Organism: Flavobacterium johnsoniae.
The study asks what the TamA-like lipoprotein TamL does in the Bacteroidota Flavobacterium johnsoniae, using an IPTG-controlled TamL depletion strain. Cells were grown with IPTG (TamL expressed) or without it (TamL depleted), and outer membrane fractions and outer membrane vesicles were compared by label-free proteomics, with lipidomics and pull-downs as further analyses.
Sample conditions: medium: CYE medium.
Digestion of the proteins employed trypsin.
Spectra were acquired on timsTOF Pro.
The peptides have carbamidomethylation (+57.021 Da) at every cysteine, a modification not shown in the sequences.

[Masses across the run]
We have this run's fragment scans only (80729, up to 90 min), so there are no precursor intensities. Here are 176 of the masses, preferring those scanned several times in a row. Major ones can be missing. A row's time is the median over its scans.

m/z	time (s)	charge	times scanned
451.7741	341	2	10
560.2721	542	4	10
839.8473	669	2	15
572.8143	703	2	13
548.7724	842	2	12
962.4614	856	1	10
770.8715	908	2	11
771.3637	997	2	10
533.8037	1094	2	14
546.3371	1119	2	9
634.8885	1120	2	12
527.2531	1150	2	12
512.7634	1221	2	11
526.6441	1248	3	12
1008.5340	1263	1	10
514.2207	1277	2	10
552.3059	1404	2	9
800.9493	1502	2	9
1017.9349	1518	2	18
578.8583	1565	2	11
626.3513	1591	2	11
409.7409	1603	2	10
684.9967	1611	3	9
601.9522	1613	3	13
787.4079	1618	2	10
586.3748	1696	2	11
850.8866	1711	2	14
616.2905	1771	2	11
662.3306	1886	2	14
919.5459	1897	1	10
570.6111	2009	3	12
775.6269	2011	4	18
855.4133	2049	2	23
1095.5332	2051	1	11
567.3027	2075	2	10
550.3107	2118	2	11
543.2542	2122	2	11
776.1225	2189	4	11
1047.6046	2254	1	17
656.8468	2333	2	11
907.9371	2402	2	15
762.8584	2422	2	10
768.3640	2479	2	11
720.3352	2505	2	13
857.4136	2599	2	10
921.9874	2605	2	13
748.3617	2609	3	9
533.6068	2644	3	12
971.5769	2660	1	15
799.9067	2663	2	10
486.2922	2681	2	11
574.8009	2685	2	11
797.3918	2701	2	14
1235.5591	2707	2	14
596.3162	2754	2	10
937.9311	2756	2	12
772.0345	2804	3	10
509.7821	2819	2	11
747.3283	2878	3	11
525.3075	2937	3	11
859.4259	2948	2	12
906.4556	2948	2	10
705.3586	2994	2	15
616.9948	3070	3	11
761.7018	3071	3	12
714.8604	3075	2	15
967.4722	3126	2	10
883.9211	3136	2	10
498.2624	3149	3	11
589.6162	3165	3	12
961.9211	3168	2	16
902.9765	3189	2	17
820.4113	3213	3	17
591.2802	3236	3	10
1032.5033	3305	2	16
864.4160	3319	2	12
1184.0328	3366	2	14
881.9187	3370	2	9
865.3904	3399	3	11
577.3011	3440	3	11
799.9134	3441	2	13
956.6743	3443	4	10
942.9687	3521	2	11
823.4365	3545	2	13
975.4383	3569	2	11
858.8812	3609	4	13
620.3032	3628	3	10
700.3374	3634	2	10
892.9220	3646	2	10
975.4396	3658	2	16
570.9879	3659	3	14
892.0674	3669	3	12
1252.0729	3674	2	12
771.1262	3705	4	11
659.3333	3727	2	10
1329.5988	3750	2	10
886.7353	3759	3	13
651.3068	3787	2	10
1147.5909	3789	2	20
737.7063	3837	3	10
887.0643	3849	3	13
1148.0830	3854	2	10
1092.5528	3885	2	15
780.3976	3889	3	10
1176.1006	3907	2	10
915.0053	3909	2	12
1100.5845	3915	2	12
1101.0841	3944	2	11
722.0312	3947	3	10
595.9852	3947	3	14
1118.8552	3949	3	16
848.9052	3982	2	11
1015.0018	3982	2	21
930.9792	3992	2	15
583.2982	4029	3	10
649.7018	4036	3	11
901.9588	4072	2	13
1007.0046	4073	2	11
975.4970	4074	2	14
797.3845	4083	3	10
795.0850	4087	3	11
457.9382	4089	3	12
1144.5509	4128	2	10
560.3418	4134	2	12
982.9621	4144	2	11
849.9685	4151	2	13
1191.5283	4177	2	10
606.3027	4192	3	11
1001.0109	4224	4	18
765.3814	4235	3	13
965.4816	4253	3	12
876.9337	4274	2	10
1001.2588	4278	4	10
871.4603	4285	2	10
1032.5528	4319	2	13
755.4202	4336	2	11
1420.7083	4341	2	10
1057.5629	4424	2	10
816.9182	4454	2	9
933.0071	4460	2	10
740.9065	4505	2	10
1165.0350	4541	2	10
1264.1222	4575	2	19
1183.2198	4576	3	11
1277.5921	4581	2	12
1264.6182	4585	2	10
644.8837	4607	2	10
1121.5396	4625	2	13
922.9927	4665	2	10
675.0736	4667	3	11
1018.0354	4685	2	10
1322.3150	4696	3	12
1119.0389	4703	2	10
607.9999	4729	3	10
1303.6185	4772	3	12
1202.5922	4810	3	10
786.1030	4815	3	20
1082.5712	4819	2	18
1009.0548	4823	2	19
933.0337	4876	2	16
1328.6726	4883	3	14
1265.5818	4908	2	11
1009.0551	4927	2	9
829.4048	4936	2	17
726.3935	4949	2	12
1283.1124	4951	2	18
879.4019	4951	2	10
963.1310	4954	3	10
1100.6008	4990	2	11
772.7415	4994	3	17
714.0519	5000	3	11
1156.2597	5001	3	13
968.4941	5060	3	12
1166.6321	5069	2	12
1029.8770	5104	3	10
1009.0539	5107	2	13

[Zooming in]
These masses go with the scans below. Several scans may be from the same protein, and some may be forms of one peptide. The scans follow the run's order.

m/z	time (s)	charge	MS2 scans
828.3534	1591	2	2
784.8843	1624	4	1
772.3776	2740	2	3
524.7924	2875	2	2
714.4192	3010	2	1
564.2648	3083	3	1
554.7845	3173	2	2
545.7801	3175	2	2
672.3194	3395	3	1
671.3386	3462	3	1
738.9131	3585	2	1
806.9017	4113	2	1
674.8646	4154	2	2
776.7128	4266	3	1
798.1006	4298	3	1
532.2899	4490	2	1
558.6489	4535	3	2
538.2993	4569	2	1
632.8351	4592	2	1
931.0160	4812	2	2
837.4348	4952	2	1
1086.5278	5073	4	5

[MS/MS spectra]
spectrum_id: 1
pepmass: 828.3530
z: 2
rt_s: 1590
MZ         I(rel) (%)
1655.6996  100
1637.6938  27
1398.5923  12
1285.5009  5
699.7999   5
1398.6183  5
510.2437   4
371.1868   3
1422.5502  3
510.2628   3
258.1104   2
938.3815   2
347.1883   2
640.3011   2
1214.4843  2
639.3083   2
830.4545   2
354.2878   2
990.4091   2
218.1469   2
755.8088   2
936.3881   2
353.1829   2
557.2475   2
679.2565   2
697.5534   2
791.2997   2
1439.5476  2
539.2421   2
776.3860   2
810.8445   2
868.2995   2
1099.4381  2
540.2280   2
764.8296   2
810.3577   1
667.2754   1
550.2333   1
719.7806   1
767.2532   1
First choice: EQIADYCHEYEAK
Certainty: confident
Protein: Glucosamine-6-phosphate deaminase (Fjoh_2381, A5FHB8)
Ions assigned: {"y2": 218.1469, "b2": 258.1104, "y3": 347.1883, "b3-H2O": 353.1829, "b3": 371.1868, "y4": 510.2628, "b5-H2O": 539.2421, "b5-NH3": 540.2280, "y8++": 550.2333, "b5": 557.2475, "y5": 639.3083, "y11++": 699.7999, "b11++": 719.7806, "y7": 936.3881, "y8": 1099.4381, "y9": 1214.4843, "y10": 1285.5009, "y11": 1398.5923, "prec": 1655.6996}

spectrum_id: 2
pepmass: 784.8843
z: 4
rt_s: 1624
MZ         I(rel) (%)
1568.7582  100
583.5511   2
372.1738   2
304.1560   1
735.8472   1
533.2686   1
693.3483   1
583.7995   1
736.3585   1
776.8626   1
First choice: FSVGFASTLGQLLSCNHIYNQYIFIED
Certainty: tentative
Protein: Bacteroides conjugative transposon TraG-like protein (Fjoh_4357, A5FBP8), if the peptide is right
Ions assigned: {"b15": 1568.7582}

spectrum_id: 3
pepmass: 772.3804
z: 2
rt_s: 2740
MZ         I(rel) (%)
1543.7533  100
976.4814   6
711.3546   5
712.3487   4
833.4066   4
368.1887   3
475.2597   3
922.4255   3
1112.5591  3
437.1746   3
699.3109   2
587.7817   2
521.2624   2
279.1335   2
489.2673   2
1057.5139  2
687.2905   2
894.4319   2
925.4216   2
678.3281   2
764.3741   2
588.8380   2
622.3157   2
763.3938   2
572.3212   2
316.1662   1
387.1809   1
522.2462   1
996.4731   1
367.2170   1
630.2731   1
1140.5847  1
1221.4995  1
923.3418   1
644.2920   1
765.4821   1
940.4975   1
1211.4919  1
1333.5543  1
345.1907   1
First choice: RDLYYPNFAQEK
Certainty: fairly confident
Protein: Probable protein-translocating porin PorT (SAMN05444388_101475, A0A1M6QV27)
Ions assigned: {"b3-NH3": 368.1887, "y3-NH3": 387.1809, "y4": 475.2597, "y5": 622.3157, "b11++": 699.3109, "b5": 711.3546, "y7": 833.4066, "b7": 922.4255, "y8": 996.4731, "prec": 1543.7533}

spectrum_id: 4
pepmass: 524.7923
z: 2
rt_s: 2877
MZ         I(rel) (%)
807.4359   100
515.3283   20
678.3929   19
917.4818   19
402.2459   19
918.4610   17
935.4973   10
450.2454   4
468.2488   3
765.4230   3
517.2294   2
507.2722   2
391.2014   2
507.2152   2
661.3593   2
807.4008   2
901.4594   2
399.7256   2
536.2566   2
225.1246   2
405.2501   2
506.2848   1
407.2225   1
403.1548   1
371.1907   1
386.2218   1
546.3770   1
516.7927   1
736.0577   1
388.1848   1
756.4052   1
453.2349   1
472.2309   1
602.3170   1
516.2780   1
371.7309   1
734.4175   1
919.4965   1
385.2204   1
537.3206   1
First choice: LQEYINLR
Certainty: confident
Protein: Probable protein-translocating porin PorT (SAMN05444388_101475, A0A1M6QV27)
Ions assigned: {"b2-NH3": 225.1246, "b3": 371.1907, "y3-NH3": 385.2204, "y3": 402.2459, "y7++": 468.2488, "y4": 515.3283, "prec-NH3++": 516.2780, "b4-NH3": 517.2294, "y5-NH3": 661.3593, "y5": 678.3929, "y6": 807.4359, "y7-H2O": 917.4818, "y7-NH3": 918.4610, "y7": 935.4973}

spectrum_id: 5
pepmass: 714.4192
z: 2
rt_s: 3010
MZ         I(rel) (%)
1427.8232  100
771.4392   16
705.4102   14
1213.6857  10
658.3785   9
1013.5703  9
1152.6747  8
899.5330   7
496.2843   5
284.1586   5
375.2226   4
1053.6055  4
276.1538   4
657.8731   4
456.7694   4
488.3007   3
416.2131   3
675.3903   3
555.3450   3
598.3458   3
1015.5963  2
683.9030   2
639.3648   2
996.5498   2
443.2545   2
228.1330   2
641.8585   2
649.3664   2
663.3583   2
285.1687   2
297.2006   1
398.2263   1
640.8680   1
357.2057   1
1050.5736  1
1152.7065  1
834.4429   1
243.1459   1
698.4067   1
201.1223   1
First choice: LTSINKPWLVEK
Certainty: confident
Protein: Glucosamine-6-phosphate deaminase (Fjoh_2381, A5FHB8)
Ions assigned: {"y2": 276.1538, "b3-H2O": 284.1586, "y3": 375.2226, "int. TSIN": 416.2131, "y4": 488.3007, "y10-H2O++": 598.3458, "y11-NH3++": 649.3664, "y11++": 657.8731, "prec-H2O++": 705.4102, "y6": 771.4392, "y7": 899.5330, "y8-NH3": 996.5498, "y8": 1013.5703, "b9": 1053.6055, "b10": 1152.6747, "y10": 1213.6857, "prec": 1427.8232}

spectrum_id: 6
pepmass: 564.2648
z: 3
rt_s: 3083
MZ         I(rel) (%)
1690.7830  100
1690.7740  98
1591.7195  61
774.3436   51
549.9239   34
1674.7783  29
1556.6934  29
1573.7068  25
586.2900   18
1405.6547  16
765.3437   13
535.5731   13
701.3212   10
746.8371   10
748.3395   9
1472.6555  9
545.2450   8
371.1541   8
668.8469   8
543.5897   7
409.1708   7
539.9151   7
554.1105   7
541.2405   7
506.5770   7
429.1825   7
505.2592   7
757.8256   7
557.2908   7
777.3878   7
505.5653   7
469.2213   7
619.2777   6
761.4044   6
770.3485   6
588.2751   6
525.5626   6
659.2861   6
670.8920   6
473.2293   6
First choice: unassigned

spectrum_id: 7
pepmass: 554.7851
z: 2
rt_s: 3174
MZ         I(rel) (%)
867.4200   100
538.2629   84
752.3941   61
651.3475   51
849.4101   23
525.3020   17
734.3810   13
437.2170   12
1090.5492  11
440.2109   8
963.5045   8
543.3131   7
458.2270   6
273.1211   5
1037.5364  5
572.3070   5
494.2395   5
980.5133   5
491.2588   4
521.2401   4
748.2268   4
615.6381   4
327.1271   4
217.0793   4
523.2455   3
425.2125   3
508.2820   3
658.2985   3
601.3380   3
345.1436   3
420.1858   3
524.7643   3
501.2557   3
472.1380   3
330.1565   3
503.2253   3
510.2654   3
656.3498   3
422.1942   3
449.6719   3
First choice: AGIDTITFDR
Certainty: confident
Protein: Large ribosomal subunit protein uL18 (rplR, A0A1J7CP06)
Ions assigned: {"y2-NH3": 273.1211, "y3-NH3": 420.1858, "y7-H2O++": 425.2125, "y3": 437.2170, "b5-H2O": 440.2109, "b5": 458.2270, "y9-H2O++": 510.2654, "y4-NH3": 521.2401, "y4": 538.2629, "y5": 651.3475, "y6-H2O": 734.3810, "y6": 752.3941, "y7-H2O": 849.4101, "y7": 867.4200, "y8": 980.5133, "y9": 1037.5364}

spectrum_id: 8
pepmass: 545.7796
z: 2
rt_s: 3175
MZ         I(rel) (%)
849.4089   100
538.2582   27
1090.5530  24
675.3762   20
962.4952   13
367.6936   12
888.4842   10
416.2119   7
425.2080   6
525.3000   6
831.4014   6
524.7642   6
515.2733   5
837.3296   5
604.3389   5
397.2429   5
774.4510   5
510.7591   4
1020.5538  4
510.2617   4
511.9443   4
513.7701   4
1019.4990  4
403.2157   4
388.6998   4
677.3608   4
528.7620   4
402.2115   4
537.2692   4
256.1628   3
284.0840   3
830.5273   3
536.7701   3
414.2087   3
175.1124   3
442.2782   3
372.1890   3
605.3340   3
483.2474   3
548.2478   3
Against scan 7, the neutral mass is about 18.01 Da lighter. The peaks in common include that scan's y4. Shifted by that mass: that scan's y7 to 849.4089, y8 to 962.4952.
First choice: AGIDT(-18.01)ITFDR
Certainty: leaning
Competing matches: AGID(-18.01)TITFDR - doubtful
Same sequence; the site is what is uncertain.
Protein: Large ribosomal subunit protein uL18 (rplR, A0A1J7CP06)
Ions assigned for the first candidate: {"y6++": 367.6936, "y7++": 425.2080, "y9++": 510.2617, "y9++ isotope": 510.7591, "prec-H2O++": 536.7701, "prec-NH3++": 537.2692, "y4": 538.2582, "y7-H2O": 831.4014, "y7": 849.4089, "y8": 962.4952, "y9": 1019.4990, "prec": 1090.5530}

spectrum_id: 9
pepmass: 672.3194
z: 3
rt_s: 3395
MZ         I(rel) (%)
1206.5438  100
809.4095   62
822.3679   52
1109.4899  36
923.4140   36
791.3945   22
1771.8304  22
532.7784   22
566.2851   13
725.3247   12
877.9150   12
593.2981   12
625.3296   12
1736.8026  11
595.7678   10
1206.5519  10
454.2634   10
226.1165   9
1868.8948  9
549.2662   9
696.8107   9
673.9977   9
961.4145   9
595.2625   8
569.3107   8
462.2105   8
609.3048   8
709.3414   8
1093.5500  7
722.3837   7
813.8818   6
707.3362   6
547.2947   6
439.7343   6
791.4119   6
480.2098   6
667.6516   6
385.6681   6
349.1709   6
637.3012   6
First choice: DKPINGPSPWTDNIDSMK
Certainty: confident
Protein: Probable protein-translocating porin PorT (SAMN05444388_101475, A0A1M6QV27)
Ions assigned: {"b2-H2O": 226.1165, "b4": 454.2634, "y8++": 462.2105, "y4": 480.2098, "y5": 593.2981, "y10-NH3++": 595.2625, "y10-NH3++ isotope": 595.7678, "b6": 625.3296, "y6": 707.3362, "b7": 722.3837, "b8-H2O": 791.4119, "b8": 809.4095, "y7": 822.3679, "y16-NH3++": 877.9150, "y8": 923.4140, "y9": 1109.4899, "y10": 1206.5438, "y16": 1771.8304}

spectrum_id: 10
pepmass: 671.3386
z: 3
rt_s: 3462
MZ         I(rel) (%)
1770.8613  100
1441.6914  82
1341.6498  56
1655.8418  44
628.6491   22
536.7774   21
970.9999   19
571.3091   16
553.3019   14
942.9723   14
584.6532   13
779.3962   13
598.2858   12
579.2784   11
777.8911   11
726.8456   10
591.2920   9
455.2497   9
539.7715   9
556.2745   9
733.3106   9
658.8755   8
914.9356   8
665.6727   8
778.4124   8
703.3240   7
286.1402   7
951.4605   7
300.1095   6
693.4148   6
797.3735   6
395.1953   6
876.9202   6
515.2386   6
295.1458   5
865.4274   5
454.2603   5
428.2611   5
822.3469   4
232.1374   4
Against scan 7, the neutral mass is about 903.44 Da heavier. Shifted by that mass: scan 7's y4 to 1441.6914 (y12 here), y6 to 1655.8418 (y14 here), y7 to 1770.8613 (y15 here).
First choice: AGIDTITFDRGGYLYHGR
Certainty: fairly confident
Protein: Large ribosomal subunit protein uL18 (rplR, A0A1J7CP06)
Ions assigned: {"y2": 232.1374, "int. GID": 286.1402, "y4-NH3": 515.2386, "b10-H2O++": 536.7774, "y9++": 539.7715, "b6-H2O": 553.3019, "b6": 571.3091, "y16+++": 628.6491, "prec-NH3+++": 665.6727, "y13++": 777.8911, "y7": 865.4274, "y15-H2O++": 876.9202, "y17++": 970.9999, "y12": 1441.6914, "y14": 1655.8418, "y15": 1770.8613}

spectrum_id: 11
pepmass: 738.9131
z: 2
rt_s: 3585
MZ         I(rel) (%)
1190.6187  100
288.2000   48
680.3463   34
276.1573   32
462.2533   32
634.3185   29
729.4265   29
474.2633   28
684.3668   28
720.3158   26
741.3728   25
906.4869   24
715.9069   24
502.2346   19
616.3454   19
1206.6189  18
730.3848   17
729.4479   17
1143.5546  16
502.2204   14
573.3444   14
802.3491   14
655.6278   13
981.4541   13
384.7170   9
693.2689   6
First choice: KTTGFNVGVVADLR
Certainty: fairly confident
Protein: Probable protein-translocating porin PorT (SAMN05444388_101475, A0A1M6QV27)
Ions assigned: {"y2": 288.2000, "y4": 474.2633, "y5": 573.3444, "y7": 729.4265, "prec-NH3++": 730.3848}

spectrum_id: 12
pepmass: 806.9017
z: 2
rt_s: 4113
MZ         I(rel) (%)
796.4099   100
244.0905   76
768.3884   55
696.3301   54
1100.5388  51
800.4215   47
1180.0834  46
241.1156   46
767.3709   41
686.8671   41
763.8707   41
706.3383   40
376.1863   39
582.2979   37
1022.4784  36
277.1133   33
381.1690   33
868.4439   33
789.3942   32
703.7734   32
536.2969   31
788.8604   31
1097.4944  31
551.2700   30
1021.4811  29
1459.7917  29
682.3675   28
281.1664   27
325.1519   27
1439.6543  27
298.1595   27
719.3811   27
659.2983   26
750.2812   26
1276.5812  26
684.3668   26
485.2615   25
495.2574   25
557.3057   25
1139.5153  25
First choice: EGLNVYAVADGYVSR
Certainty: tentative
Protein: Peptidase family M23 (SAMN05444388_103100, A0A1M5KK64), if the peptide is right
Ions assigned: {"b5-H2O": 495.2574, "b6-NH3": 659.2983, "y6": 696.3301, "y7": 767.3709, "y10": 1100.5388}

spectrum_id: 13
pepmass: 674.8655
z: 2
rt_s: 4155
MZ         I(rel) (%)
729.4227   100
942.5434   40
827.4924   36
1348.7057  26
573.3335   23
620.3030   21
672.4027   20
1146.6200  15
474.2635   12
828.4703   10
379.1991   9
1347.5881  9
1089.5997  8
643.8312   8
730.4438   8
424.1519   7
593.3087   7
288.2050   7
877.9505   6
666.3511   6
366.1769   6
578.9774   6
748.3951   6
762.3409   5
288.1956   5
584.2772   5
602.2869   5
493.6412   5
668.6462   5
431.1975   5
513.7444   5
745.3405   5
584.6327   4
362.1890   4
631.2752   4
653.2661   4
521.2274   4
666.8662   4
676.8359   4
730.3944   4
Against scan 11, the neutral mass is about 128.10 Da lighter. Shared peaks include scan 11's y2, y4, y5 and y7.
First choice: TTGFNVGVVADLR
Certainty: confident
Protein: Probable protein-translocating porin PorT (SAMN05444388_101475, A0A1M6QV27)
Ions assigned: {"y2": 288.2050, "y4": 474.2635, "b5": 521.2274, "y5": 573.3335, "b6-H2O": 602.2869, "b6": 620.3030, "prec-NH3++": 666.3511, "y6": 672.4027, "y7": 729.4227, "y9": 942.5434, "y10": 1089.5997, "y11": 1146.6200}

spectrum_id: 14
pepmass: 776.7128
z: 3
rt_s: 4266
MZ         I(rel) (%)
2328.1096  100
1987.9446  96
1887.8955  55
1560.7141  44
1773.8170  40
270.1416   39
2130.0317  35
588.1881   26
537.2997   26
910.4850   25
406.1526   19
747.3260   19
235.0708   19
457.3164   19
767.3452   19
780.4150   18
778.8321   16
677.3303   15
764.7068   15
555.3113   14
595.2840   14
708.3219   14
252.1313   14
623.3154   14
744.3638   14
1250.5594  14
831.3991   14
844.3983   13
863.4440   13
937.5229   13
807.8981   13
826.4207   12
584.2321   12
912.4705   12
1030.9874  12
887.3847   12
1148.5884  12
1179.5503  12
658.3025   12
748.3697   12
First choice: TPAATISSNDSMEIVMTKFER
Certainty: fairly confident
Protein: Chloride channel protein, CIC family (SAMN05444388_11427, A0A1M5UKB4)
Ions assigned: {"b3-H2O": 252.1313, "b3": 270.1416, "b6-H2O": 537.2997, "b6": 555.3113, "y11-NH3++": 677.3303, "y7": 910.4850, "y15": 1773.8170, "y17": 1987.9446, "y19": 2130.0317, "prec": 2328.1096}

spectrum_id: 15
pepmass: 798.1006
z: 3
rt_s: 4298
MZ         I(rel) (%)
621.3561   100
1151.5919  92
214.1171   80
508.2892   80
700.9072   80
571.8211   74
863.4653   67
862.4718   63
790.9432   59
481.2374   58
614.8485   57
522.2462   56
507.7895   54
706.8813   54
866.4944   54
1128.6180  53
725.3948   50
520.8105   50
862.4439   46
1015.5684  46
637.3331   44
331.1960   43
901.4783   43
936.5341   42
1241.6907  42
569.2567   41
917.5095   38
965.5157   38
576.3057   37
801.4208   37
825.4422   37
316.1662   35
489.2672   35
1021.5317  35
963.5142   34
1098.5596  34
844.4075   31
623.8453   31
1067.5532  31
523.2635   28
First choice: TGNIRPYLVGGLSTTLNLSSNSK
Certainty: fairly confident
Protein: Probable protein-translocating porin PorT (SAMN05444388_101475, A0A1M6QV27)
Ions assigned: {"int. VGG": 214.1171, "b9++": 507.7895, "y5": 522.2462, "y11++": 576.3057, "b12++": 621.3561, "y12-H2O++": 623.8453, "b14-NH3++": 706.8813, "y8": 862.4718, "y9": 963.5142, "b11": 1128.6180, "y11": 1151.5919, "b12": 1241.6907}

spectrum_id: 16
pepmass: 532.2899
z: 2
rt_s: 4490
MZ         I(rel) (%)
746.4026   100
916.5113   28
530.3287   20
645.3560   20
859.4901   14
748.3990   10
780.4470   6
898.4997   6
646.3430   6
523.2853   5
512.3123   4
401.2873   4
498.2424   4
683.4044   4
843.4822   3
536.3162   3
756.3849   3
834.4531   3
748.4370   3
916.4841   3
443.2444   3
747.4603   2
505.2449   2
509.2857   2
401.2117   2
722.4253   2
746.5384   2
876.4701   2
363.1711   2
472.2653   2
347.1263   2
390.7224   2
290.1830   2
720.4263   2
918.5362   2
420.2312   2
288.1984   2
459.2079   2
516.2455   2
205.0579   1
First choice: FGITDELIR
Certainty: confident
Protein: Probable protein-translocating porin PorT (SAMN05444388_101475, A0A1M6QV27)
Ions assigned: {"a3": 290.1830, "y3": 401.2873, "int. ITDE": 459.2079, "b5-H2O": 516.2455, "prec-H2O++": 523.2853, "y4": 530.3287, "y5": 645.3560, "y6": 746.4026, "y7": 859.4901, "y8-H2O": 898.4997, "y8": 916.5113}

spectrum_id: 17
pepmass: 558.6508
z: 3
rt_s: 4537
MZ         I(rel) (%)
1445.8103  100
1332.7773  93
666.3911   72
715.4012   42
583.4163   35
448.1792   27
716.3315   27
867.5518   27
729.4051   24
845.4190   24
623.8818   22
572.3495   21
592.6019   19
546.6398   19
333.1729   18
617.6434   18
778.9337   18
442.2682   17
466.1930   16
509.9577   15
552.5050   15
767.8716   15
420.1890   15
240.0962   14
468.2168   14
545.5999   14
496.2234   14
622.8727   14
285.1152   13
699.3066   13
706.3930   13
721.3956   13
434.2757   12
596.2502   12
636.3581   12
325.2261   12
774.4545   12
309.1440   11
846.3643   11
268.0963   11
First choice: EVNSTYIHFPLLLK
Certainty: fairly confident
Protein: Probable protein-translocating porin PorT (SAMN05444388_101475, A0A1M6QV27)
Ions assigned: {"y7++": 434.2757, "int. NSTY": 466.1930, "y9++": 572.3495, "y5": 583.4163, "y10++": 622.8727, "y11++": 666.3911, "y7": 867.5518, "y12": 1445.8103}

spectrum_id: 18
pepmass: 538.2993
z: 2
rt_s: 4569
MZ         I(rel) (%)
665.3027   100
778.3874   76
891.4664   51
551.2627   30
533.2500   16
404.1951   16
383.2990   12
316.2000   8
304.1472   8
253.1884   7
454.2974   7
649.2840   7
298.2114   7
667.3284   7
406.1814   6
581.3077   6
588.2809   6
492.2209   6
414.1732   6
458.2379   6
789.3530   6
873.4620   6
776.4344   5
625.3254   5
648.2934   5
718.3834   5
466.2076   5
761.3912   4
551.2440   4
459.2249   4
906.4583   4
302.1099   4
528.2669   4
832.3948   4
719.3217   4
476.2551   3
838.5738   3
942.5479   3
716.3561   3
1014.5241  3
First choice: AILINFTFH
Certainty: confident
Protein: Probable protein-translocating porin PorT (SAMN05444388_101475, A0A1M6QV27)
Ions assigned: {"b3": 298.2114, "y3": 404.1951, "y4-H2O": 533.2500, "y4": 551.2627, "y5": 665.3027, "y6": 778.3874, "y7-H2O": 873.4620, "y7": 891.4664}

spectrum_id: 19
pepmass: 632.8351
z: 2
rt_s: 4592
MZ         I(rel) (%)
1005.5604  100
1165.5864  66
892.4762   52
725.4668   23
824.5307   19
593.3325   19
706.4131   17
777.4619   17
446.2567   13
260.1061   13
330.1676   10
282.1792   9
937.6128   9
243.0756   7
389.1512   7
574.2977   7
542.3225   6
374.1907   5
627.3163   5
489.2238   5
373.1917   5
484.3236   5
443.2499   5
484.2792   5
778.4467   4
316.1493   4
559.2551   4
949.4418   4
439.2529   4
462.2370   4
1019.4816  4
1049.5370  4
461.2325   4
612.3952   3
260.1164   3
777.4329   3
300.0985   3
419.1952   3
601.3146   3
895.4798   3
First choice: VCLDAIFEAVK
Certainty: confident
Protein: Glucosamine-6-phosphate deaminase (Fjoh_2381, A5FHB8)
Ions assigned: {"b2": 260.1061, "b3": 373.1917, "int. CLD": 389.1512, "y4": 446.2567, "b5": 559.2551, "y10-H2O++": 574.2977, "y5": 593.3325, "y6": 706.4131, "y7": 777.4619, "y8": 892.4762, "y9": 1005.5604, "b9": 1019.4816, "y10": 1165.5864}

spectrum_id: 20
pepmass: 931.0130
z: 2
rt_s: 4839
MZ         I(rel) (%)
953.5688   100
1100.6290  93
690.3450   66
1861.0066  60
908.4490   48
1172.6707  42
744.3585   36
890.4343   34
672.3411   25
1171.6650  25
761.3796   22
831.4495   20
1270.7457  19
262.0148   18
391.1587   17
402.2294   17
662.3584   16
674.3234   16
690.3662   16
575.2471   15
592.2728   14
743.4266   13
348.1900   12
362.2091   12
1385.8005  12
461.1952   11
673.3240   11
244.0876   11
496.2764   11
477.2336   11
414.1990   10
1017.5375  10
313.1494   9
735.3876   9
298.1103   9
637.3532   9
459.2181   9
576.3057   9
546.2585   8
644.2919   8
First choice: TVFENVAFPLELVGTPK
Certainty: confident
Protein: ABC transporter, ATPase subunit (Fjoh_3986, A5FCR6)
Ions assigned: {"b3": 348.1900, "int. FEN": 391.1587, "y4": 402.2294, "int. ENVA": 414.1990, "b4-H2O": 459.2181, "b4": 477.2336, "b6-H2O": 672.3411, "b6-NH3": 673.3240, "b6": 690.3450, "y7": 743.4266, "b7-NH3": 744.3585, "b7": 761.3796, "b8-H2O": 890.4343, "b8": 908.4490, "y9": 953.5688, "y10": 1100.6290, "y11": 1171.6650, "y12": 1270.7457, "prec": 1861.0066}

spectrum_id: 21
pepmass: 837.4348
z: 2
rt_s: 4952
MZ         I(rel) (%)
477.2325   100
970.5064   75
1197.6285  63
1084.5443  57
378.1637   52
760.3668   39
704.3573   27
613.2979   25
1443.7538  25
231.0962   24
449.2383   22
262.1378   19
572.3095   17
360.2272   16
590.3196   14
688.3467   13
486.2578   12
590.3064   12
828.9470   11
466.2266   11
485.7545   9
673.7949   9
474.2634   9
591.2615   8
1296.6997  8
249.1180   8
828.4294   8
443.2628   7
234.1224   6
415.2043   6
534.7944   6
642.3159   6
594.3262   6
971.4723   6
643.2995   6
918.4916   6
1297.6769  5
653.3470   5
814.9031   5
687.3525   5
First choice: TEFVINPIFFGFDK
Certainty: confident
Protein: Peptidase family M23 (SAMN05444388_103100, A0A1M5KK64)
Ions assigned: {"b2": 231.0962, "y2": 262.1378, "int. FVI": 360.2272, "b3": 378.1637, "a4": 449.2383, "y4": 466.2266, "b4": 477.2325, "y8++": 485.7545, "b5-H2O": 572.3095, "b5": 590.3196, "y5": 613.2979, "b6": 704.3573, "y6": 760.3668, "prec-H2O++": 828.4294, "y8": 970.5064, "y9": 1084.5443, "y10": 1197.6285, "y11": 1296.6997, "y12": 1443.7538}

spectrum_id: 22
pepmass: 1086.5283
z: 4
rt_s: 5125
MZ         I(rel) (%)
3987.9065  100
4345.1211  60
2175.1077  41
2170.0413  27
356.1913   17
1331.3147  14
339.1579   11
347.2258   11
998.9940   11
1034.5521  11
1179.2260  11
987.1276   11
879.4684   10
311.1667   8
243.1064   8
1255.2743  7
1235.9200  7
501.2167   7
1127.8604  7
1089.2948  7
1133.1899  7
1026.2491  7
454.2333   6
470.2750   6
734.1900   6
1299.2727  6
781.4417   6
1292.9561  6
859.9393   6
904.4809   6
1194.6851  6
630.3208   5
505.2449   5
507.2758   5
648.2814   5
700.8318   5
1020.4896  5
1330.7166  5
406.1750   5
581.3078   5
First choice: none found

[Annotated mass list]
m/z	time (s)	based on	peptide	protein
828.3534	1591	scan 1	EQIADYCHEYEAK	Glucosamine-6-phosphate deaminase (A5FHB8)
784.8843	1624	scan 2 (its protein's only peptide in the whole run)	FSVGFASTLGQLLSCNHIYNQYIFIED (only a guess)	Bacteroides conjugative transposon TraG-like protein (A5FBP8), if the peptide is right (rests on one peptide)
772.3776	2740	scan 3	RDLYYPNFAQEK	Probable protein-translocating porin PorT (A0A1M6QV27)
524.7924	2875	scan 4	LQEYINLR	Probable protein-translocating porin PorT (A0A1M6QV27)
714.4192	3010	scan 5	LTSINKPWLVEK	Glucosamine-6-phosphate deaminase (A5FHB8)
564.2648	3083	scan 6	no label	-
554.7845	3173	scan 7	AGIDTITFDR	rplR
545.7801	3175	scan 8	AGIDT(-18.01)ITFDR (site uncertain)	rplR
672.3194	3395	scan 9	DKPINGPSPWTDNIDSMK	Probable protein-translocating porin PorT (A0A1M6QV27)
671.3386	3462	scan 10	AGIDTITFDRGGYLYHGR	rplR
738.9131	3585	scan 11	KTTGFNVGVVADLR	Probable protein-translocating porin PorT (A0A1M6QV27)
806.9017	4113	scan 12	EGLNVYAVADGYVSR (uncertain)	Peptidase family M23 (A0A1M5KK64), if the peptide is right
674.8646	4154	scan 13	TTGFNVGVVADLR	Probable protein-translocating porin PorT (A0A1M6QV27)
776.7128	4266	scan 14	TPAATISSNDSMEIVMTKFER	Chloride channel protein, CIC family (A0A1M5UKB4)
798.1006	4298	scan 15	TGNIRPYLVGGLSTTLNLSSNSK	Probable protein-translocating porin PorT (A0A1M6QV27)
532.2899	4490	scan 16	FGITDELIR	Probable protein-translocating porin PorT (A0A1M6QV27)
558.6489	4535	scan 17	EVNSTYIHFPLLLK	Probable protein-translocating porin PorT (A0A1M6QV27)
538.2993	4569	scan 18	AILINFTFH	Probable protein-translocating porin PorT (A0A1M6QV27)
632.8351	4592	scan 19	VCLDAIFEAVK	Glucosamine-6-phosphate deaminase (A5FHB8)
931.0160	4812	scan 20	TVFENVAFPLELVGTPK	ABC transporter, ATPase subunit (A5FCR6)
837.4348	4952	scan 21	TEFVINPIFFGFDK	Peptidase family M23 (A0A1M5KK64)
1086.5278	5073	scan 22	no label	-

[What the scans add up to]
- Scans 1, 5 and 19: 3 peptides of Glucosamine-6-phosphate deaminase (Fjoh_2381, A5FHB8). These scans cover residues 131-143, 265-276 and 532-542 of its 642 residues.
- Scans 3, 4, 9, 11, 13, 15, 16, 17 and 18: 9 peptides of Probable protein-translocating porin PorT (SAMN05444388_101475, A0A1M6QV27). These scans cover residues 70-91, 101-112, 117-130, 136-158, 200-226 and 229-237 of its 237 residues.
- Scans 7, 8 and 10: 2 peptides of Large ribosomal subunit protein uL18 (rplR, A0A1J7CP06). These scans cover residues 84-101 of its 116 residues.